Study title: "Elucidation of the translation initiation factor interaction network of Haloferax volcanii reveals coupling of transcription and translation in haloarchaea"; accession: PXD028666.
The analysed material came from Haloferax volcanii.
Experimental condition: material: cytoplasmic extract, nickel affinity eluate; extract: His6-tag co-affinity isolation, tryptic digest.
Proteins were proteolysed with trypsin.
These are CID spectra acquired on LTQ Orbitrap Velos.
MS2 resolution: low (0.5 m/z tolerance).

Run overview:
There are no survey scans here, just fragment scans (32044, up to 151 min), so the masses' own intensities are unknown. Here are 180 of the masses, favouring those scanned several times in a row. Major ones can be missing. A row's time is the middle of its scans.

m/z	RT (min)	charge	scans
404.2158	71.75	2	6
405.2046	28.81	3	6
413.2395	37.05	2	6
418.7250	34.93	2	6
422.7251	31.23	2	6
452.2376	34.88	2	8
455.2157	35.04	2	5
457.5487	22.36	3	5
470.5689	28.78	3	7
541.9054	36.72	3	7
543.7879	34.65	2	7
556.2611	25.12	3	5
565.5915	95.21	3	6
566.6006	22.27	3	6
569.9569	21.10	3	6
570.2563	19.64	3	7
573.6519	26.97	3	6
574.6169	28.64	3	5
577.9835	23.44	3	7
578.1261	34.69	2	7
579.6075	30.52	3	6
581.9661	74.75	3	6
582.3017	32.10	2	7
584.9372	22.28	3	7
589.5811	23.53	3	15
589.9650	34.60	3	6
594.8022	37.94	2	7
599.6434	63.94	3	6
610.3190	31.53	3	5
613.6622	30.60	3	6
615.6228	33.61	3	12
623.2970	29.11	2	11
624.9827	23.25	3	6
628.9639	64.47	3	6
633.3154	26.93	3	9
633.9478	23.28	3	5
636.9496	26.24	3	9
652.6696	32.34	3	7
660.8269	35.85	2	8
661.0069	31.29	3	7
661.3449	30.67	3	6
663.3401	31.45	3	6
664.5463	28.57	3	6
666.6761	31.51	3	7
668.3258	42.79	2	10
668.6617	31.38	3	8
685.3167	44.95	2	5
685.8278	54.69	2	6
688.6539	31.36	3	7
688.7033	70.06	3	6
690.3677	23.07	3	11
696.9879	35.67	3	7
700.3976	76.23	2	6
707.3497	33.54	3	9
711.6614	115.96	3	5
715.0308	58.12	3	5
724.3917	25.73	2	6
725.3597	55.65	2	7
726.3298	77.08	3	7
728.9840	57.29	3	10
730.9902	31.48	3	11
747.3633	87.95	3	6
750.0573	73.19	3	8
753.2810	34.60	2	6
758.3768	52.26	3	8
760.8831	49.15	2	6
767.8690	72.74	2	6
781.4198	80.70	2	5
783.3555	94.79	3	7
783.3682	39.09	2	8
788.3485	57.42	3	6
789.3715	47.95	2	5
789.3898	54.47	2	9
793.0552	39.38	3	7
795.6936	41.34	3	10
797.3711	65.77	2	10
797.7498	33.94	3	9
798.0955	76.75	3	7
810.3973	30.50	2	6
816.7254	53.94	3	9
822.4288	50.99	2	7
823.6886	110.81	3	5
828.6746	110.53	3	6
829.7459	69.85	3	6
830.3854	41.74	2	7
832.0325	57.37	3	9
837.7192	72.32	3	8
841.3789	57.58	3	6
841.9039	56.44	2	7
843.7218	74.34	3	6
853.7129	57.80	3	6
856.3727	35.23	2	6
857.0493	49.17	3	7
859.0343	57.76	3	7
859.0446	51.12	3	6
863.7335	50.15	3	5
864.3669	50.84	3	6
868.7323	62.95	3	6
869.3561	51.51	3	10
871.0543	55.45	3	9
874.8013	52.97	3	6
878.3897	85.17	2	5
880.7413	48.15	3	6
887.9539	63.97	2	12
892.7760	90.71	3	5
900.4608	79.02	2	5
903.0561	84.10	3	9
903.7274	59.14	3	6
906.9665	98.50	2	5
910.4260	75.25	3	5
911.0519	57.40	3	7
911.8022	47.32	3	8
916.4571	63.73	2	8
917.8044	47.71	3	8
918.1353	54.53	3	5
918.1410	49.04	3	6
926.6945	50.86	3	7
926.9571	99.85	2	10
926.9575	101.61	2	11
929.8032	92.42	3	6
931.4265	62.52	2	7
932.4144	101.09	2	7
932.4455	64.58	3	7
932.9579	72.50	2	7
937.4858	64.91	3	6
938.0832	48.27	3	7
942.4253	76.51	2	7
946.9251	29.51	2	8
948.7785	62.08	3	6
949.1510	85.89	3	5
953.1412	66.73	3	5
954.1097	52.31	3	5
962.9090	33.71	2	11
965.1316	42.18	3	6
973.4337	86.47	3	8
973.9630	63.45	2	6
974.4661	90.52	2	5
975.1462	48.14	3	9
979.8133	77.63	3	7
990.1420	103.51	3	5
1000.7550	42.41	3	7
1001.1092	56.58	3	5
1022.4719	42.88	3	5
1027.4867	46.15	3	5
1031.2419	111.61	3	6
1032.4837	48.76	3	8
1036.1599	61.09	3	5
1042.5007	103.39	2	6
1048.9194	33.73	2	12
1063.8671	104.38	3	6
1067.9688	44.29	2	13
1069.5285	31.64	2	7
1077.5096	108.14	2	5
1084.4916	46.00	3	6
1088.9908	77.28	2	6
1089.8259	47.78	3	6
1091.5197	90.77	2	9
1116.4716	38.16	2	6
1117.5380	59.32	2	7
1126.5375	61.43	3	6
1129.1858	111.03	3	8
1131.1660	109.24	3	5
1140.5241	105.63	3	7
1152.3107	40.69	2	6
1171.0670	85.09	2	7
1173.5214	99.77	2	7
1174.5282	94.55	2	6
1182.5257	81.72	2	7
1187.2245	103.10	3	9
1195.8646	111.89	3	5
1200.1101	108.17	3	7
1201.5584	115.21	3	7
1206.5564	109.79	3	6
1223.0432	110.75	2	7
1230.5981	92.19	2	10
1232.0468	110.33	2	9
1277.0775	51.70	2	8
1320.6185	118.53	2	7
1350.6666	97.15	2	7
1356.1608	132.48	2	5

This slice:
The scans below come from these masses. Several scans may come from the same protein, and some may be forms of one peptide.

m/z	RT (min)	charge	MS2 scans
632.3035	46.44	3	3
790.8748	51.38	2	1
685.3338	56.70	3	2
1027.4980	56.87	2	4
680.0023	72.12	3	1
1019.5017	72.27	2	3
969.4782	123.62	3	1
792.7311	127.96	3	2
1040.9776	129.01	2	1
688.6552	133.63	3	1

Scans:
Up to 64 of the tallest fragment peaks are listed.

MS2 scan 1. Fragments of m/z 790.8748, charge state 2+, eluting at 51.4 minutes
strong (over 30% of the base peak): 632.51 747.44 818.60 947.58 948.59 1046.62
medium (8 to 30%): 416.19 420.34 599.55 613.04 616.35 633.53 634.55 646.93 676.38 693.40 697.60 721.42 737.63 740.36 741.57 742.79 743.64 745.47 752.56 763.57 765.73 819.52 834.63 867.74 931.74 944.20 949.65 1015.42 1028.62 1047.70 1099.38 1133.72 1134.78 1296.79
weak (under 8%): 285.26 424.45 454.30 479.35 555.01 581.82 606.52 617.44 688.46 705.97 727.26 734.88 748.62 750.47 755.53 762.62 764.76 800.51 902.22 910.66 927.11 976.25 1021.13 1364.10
Candidates:
#1 GINYSVEADPDTTAK | 0.99
Source protein: Large ribosomal subunit protein uL22 (rpl22, A0A558GB36)
Ion assignments: 285.26 b3, 420.34 y4, 606.52 a6, 632.51 y6, 633.53 y6 M+1, 705.97 y13++, 745.47 b7-H2O, 747.44 y7, 748.62 y7 M+1, 762.62 y14++, 763.57 b7, 764.76 b7 M+1, 800.51 y8-H2O, 818.60 y8, 819.52 y8 M+1, 834.63 b8, 947.58 y9, 948.59 y9 M+1, 1028.62 b10-H2O or y10-H2O, 1046.62 y10, 1047.70 y10 M+1, 1133.72 y11, 1134.78 y11 M+1, 1296.79 y12

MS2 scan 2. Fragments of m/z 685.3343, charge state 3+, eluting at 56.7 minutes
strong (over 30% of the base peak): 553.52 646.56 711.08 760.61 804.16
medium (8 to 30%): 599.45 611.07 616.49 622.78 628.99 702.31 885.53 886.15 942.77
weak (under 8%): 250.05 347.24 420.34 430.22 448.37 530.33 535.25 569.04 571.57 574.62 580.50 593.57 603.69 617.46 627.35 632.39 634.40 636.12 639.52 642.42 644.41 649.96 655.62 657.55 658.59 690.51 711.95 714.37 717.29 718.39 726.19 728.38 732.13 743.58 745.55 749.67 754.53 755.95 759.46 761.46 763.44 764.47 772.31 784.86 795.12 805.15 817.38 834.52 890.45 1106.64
Relative to scan 1, this peptide measures about 473.25 Da heavier. Shared peaks include that scan's b7 and b8. Shifted by that mass, divided by the ion's charge: scan 1's y13++ to 942.77 (y17++ here).
Candidates:
#1 GINYSVEADPDTTAKGM(ox)LR | 0.90
Source protein: Large ribosomal subunit protein uL22 (rpl22, A0A558GB36)
Ion assignments: 430.22 b4-H2O, 448.37 b4, 535.25 b5, 553.52 y10++, 611.07 y11++, 616.49 b6-H2O, 622.78 b12-H2O++ or y17-H2O+++, 628.99 y17+++, 634.40 b6, 646.56 y12++, 702.31 y13-NH3++ or y13-H2O++, 711.08 y13++, 760.61 y14++, 763.44 b7, 804.16 y15++, 817.38 b8-NH3, 834.52 b8, 885.53 y16++, 942.77 y17++

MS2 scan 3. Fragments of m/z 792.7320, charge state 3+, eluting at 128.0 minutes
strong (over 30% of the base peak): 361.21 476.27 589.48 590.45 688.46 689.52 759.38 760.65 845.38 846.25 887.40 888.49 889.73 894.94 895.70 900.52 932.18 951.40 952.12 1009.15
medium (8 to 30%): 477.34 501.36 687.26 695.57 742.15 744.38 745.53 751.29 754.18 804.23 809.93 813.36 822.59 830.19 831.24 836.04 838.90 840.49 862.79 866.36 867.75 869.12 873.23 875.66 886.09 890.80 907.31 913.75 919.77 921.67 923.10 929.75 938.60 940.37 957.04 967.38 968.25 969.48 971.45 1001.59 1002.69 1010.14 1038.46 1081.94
Candidates:
#1 AIKGMPVADAEEYLEAVIDGER | 0.99
Source protein: Large ribosomal subunit protein uL22 (rpl22, A0A558GB36)
Ion assignments: 361.21 y3, 476.27 y4, 477.34 y4 M+1, 501.36 b5, 589.48 y5, 688.46 y6, 689.52 y6 M+1, 759.38 y7, 836.04 b16-H2O++, 840.49 y15++, 845.38 b16++, 888.49 y8, 894.94 b17++, 938.60 y17++, 951.40 b18++, 1001.59 y9

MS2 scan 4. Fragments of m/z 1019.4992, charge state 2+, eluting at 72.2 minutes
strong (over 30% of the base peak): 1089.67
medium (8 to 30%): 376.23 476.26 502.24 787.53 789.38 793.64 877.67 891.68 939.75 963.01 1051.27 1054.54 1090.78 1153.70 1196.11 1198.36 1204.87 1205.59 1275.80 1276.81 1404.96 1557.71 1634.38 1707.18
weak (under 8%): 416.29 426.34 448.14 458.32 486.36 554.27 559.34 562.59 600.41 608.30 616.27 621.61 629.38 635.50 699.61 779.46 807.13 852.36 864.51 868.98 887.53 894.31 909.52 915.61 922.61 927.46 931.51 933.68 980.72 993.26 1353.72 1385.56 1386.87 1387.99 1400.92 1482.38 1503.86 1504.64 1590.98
Compared with scan 1, this peptide measures about 457.25 Da heavier. Shifted by that mass: that scan's y4 to 877.67 (y8 here), y6 to 1089.67 (y10 here), y7 to 1204.87 (y11 here), y8 to 1275.80 (y12 here), y9 to 1404.96 (y13 here).
Candidates:
#1 GINYSVEADPDTTAKGMLR | 0.90
Source protein: Large ribosomal subunit protein uL22 (rpl22, A0A558GB36)
Ion assignments: 458.32 y4-H2O, 476.26 y4, 616.27 b6-H2O, 877.67 y8, 931.51 b9-H2O, 1089.67 y10, 1090.78 y10 M+1, 1204.87 y11, 1275.80 y12, 1386.87 y13-H2O, 1387.99 y13-H2O M+1, 1404.96 y13, 1503.86 y14, 1590.98 y15

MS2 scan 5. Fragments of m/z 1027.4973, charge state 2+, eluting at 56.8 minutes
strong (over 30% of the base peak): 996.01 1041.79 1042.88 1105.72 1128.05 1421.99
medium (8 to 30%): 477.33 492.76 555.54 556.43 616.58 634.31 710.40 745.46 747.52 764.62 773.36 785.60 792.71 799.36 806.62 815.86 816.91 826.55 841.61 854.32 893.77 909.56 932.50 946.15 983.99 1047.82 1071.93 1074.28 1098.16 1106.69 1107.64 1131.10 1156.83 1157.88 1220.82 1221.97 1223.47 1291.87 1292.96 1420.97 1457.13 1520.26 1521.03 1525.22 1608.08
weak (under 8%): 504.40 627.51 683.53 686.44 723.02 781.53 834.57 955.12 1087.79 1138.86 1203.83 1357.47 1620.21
Relative to scan 4, the neutral mass is about 16.00 Da heavier. Moved by the same mass: scan 4's y8 to 893.77, y10 to 1105.72, y11 to 1220.82, y12 to 1291.87, y13 to 1420.97.
Candidates:
#1 GINYSVEADPDTTAKGM(ox)LR | 0.99
Source protein: Large ribosomal subunit protein uL22 (rpl22, A0A558GB36)
Ion assignments: 616.58 b6-H2O, 634.31 b6, 745.46 b7-H2O, 792.71 y7, 806.62 a8, 834.57 b8, 893.77 y8, 932.50 b9-NH3, 1087.79 y10-H2O, 1105.72 y10, 1106.69 y10 M+1, 1203.83 y11-NH3, 1220.82 y11, 1221.97 y11 M+1, 1291.87 y12, 1292.96 y12 M+1, 1420.97 y13

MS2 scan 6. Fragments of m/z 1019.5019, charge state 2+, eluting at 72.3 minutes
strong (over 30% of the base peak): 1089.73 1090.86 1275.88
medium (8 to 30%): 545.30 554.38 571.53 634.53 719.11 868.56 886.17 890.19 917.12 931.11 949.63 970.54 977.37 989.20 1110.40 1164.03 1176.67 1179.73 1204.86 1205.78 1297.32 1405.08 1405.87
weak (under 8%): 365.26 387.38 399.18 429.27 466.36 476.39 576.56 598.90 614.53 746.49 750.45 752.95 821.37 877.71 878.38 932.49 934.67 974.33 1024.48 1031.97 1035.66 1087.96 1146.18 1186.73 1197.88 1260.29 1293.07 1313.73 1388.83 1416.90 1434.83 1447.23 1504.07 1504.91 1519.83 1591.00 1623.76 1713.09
Same precursor as scan 4 and at about the same time. Recurring here: that scan's y4, y8, y10, y11, y12, y14 and y15.
Candidates:
#1 GINYSVEADPDTTAKGMLR | 0.99
Source protein: Large ribosomal subunit protein uL22 (rpl22, A0A558GB36)
Ion assignments: 476.39 y4, 634.53 b6, 746.49 b7-NH3, 877.71 y8, 932.49 b9-NH3, 934.67 y17++, 949.63 b9, 1089.73 y10, 1090.86 y10 M+1, 1186.73 y11-H2O, 1204.86 y11, 1275.88 y12, 1416.90 b14-H2O, 1434.83 b14, 1504.07 y14, 1504.91 y14 M+1, 1591.00 y15

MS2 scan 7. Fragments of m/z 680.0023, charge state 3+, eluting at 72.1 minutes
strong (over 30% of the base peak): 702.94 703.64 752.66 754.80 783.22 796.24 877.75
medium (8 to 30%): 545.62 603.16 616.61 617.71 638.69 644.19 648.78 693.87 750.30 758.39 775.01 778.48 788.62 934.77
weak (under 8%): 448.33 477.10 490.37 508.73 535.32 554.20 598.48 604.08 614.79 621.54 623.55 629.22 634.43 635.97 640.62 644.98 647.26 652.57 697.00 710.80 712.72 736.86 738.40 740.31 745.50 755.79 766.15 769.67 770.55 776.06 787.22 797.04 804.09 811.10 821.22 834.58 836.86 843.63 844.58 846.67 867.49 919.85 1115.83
Compared with scan 2, this peptide measures about 16.00 Da lighter. Shared peaks include scan 2's b4, b5 and b6. Shifted by that mass, divided by the ion's charge: scan 2's y10++ to 545.62, y11++ to 603.16, y12++ to 638.69, y13++ to 702.94, y14++ to 752.66.
Candidates:
#1 GINYSVEADPDTTAKGMLR | 0.99
Source protein: Large ribosomal subunit protein uL22 (rpl22, A0A558GB36)
Ion assignments: 448.33 b4, 535.32 b5, 545.62 y10++, 603.16 y11++, 634.43 b6, 638.69 y12++, 693.87 y13-H2O++, 702.94 y13++, 752.66 y14++, 758.39 y7-H2O, 796.24 y15++, 877.75 y16++, 934.77 y17++

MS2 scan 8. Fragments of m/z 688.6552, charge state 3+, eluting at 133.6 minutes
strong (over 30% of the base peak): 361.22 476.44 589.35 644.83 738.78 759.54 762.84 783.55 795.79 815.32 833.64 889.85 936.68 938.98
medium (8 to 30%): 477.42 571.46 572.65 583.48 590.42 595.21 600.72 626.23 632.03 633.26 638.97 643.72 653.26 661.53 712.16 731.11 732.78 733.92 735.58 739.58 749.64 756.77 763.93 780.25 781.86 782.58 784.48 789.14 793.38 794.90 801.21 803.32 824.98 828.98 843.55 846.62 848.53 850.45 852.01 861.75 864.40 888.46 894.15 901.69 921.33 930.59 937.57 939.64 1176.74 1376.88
Against scan 3, the neutral mass is about 312.23 Da lighter. Recurring here: scan 3's y3, y4, y5, y7 and y8. Shifted by that mass, divided by the ion's charge: that scan's b17++ to 738.78 (b14++ here), b18++ to 794.90 (b15++ here).
Candidates:
#1 GMPVADAEEYLEAVIDGER | 0.99
Source protein: Large ribosomal subunit protein uL22 (rpl22, A0A558GB36)
Ion assignments: 361.22 y3, 476.44 y4, 477.42 y4 M+1, 589.35 y5, 590.42 y5 M+1, 653.26 b12++, 712.16 y12++, 738.78 b14++, 759.54 y7, 794.90 b15++, 843.55 b16-H2O++, 888.46 y8, 889.85 y16++, 936.68 b18-H2O++

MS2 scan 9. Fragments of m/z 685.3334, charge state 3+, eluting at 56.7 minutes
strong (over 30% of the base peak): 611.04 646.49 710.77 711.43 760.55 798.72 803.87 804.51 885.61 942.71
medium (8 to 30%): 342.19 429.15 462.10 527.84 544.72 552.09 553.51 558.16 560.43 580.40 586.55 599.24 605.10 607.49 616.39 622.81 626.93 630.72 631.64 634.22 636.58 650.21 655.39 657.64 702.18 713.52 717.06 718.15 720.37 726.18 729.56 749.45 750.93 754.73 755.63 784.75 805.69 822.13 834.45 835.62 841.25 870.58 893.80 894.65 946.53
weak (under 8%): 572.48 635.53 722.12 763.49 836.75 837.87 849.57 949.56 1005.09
Same precursor as scan 2 and at about the same time. Shared peaks include scan 2's y10++, y11++, y12++, y13++, y14++, y15++, y16++ and y17++.
Candidates:
#1 GINYSVEADPDTTAKGM(ox)LR | 0.99
Source protein: Large ribosomal subunit protein uL22 (rpl22, A0A558GB36)
Ion assignments: 553.51 y10++, 572.48 b11-H2O++, 611.04 y11++, 616.39 b6-H2O, 634.22 b6, 646.49 y12++, 710.77 y13++, 760.55 y14++, 763.49 b7, 803.87 y15++, 834.45 b8, 885.61 y16++, 942.71 y17++, 949.56 b9

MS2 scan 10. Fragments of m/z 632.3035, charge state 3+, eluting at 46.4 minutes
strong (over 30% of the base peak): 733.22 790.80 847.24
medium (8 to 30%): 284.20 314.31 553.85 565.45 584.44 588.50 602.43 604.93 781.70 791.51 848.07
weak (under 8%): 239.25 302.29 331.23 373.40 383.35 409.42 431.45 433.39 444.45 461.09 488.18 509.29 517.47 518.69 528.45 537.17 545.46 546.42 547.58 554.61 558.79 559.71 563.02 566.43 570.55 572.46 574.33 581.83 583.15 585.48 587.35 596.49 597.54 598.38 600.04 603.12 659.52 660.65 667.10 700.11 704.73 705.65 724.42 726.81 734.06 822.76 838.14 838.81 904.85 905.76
Candidates:
#1 SDIDGWDAGRYPEKASK | 0.99
Source protein: Large ribosomal subunit protein uL22 (rpl22, A0A558GB36)
Ion assignments: 433.39 y4, 488.18 b5, 553.85 y10++, 565.45 y15+++, 602.43 y11-H2O++, 659.52 y6, 733.22 y13++, 781.70 y14-H2O++ or y14-NH3++, 790.80 y14++, 847.24 y15++

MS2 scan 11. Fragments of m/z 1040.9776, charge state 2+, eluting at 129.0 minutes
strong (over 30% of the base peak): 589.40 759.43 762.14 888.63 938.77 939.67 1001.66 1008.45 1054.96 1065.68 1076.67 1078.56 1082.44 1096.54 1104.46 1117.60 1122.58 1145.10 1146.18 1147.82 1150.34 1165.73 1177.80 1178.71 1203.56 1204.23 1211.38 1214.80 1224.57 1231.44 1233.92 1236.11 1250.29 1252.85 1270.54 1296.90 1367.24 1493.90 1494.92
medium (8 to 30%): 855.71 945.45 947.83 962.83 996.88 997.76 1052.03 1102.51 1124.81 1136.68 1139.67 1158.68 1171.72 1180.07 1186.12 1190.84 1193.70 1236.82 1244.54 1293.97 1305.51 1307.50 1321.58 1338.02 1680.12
Candidates:
#1 GM(ox)PVADAEEYLEAVIDGER via the M+1 peak | 0.50
Source protein: Large ribosomal subunit protein uL22 (rpl22, A0A558GB36), if the peptide is right
Ion assignments: 589.40 y5, 759.43 y7, 888.63 y8, 938.77 y17++, 1001.66 y9, 1293.97 y11, 1321.58 b12, 1493.90 y13, 1494.92 y13 M+1, 1680.12 y15

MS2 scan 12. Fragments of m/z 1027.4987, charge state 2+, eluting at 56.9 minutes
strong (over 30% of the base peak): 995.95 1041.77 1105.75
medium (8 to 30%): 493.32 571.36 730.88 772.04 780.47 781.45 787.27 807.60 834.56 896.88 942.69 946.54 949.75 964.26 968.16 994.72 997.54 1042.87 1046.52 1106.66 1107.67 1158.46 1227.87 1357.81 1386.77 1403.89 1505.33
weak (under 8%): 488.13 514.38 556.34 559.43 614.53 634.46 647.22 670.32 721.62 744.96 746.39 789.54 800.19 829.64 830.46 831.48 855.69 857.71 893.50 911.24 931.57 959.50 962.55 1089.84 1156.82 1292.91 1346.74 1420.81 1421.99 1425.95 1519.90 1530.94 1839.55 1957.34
The same neutral mass as scan 2, at another charge and at about the same time. The peaks in common include that scan's b6, b8 and y17++.
Candidates:
#1 GINYSVEADPDTTAKGM(ox)LR | 0.90
Source protein: Large ribosomal subunit protein uL22 (rpl22, A0A558GB36)
Ion assignments: 634.46 b6, 746.39 b7-NH3, 834.56 b8, 893.50 y8, 931.57 b9-H2O, 942.69 y17++, 949.75 b9, 1046.52 b10, 1105.75 y10, 1106.66 y10 M+1, 1346.74 b13-NH3, 1403.89 y13-NH3, 1420.81 y13, 1421.99 y13 M+1, 1519.90 y14

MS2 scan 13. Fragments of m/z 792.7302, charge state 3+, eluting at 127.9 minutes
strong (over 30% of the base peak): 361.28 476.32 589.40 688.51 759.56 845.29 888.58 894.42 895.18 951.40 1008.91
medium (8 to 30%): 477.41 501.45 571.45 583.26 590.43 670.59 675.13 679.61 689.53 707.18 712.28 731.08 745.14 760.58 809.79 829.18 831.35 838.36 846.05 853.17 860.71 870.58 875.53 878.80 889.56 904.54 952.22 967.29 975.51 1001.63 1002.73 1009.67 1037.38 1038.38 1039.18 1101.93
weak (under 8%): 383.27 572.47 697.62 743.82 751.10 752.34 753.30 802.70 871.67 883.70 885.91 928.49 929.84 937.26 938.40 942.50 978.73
The same precursor as scan 3 and at about the same time. The peaks in common include that scan's b16++, b18++, y3, y4, y5, y7, y8 and y9.
Candidates:
#1 AIKGMPVADAEEYLEAVIDGER | 0.99
Source protein: Large ribosomal subunit protein uL22 (rpl22, A0A558GB36)
Ion assignments: 361.28 y3, 476.32 y4, 477.41 y4 M+1, 501.45 b5 or y9++, 589.40 y5, 590.43 y5 M+1, 688.51 y6 or b13++, 697.62 b7, 712.28 y12++, 745.14 b14++, 759.56 y7, 760.58 y7 M+1, 809.79 b15++, 845.29 b16++, 883.70 b9, 888.58 y8, 889.56 y8 M+1, 894.42 b17++, 951.40 b18++, 1001.63 y9, 1002.73 y9 M+1, 1008.91 b19++, 1037.38 b20++, 1101.93 b21++

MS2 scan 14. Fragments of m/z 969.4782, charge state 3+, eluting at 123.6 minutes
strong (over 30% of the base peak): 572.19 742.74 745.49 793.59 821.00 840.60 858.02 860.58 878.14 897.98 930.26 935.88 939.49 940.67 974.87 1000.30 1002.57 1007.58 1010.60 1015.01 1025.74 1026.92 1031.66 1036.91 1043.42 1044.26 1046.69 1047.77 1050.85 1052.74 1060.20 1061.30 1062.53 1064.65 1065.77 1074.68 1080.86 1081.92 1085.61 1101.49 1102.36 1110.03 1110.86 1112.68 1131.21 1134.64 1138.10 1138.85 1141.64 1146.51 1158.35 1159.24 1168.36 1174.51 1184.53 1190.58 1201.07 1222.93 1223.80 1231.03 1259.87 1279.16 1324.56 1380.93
Candidates:
#1 AFLELLENVRNNATEQGFDGPAMEIK | 0.90
Source protein: Large ribosomal subunit protein uL22 (rpl22, A0A558GB36)
Ion assignments: 745.49 y7, 793.59 b14++, 858.02 b15++, 860.58 y8, 939.49 y17++, 1007.58 y9, 1064.65 y10, 1065.77 y10 M+1, 1110.03 b20++, 1110.86 y20++, 1223.80 y22++, 1259.87 b23++, 1380.93 b25++

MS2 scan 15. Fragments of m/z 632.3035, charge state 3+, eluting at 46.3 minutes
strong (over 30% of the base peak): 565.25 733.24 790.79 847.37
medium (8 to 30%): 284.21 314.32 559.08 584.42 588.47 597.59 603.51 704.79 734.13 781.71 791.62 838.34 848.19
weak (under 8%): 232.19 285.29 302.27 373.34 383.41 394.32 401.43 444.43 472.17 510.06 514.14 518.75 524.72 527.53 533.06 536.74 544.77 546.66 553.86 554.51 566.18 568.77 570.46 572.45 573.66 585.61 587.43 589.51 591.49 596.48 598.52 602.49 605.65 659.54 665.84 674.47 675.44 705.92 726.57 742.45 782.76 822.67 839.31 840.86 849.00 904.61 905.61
The same precursor as scan 10 and at about the same time. The peaks in common include scan 10's y10++, y13++, y14++, y15++ and y15+++.
Candidates:
#1 SDIDGWDAGRYPEKASK | 0.99
Source protein: Large ribosomal subunit protein uL22 (rpl22, A0A558GB36)
Ion assignments: 553.86 y10++, 565.25 y15+++, 603.51 y16+++, 704.79 y12++, 733.24 y13++, 781.71 y14-H2O++ or y14-NH3++, 790.79 y14++, 838.34 y15-H2O++ or y15-NH3++, 847.37 y15++, 904.61 y16++

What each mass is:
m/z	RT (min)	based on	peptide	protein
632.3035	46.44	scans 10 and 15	SDIDGWDAGRYPEKASK	rpl22
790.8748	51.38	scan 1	GINYSVEADPDTTAK	rpl22
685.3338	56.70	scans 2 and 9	GINYSVEADPDTTAKGM(ox)LR	rpl22
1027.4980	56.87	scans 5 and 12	GINYSVEADPDTTAKGM(ox)LR	rpl22
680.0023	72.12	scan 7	GINYSVEADPDTTAKGMLR	rpl22
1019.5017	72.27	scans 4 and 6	GINYSVEADPDTTAKGMLR	rpl22
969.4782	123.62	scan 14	AFLELLENVRNNATEQGFDGPAMEIK	rpl22
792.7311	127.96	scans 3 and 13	AIKGMPVADAEEYLEAVIDGER	rpl22
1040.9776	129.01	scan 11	GM(ox)PVADAEEYLEAVIDGER via the M+1 peak (only a guess)	rpl22, if the peptide is right
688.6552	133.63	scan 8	GMPVADAEEYLEAVIDGER	rpl22

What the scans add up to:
- Scans 1, 2, 3, 4, 5, 6, 7, 8, 9, 10, 12, 13, 14 and 15: 6 peptides of Large ribosomal subunit protein uL22 (rpl22, A0A558GB36). These scans cover residues 2-20, 35-56 and 71-113 of its 153 residues. Scan 11 may belong here too.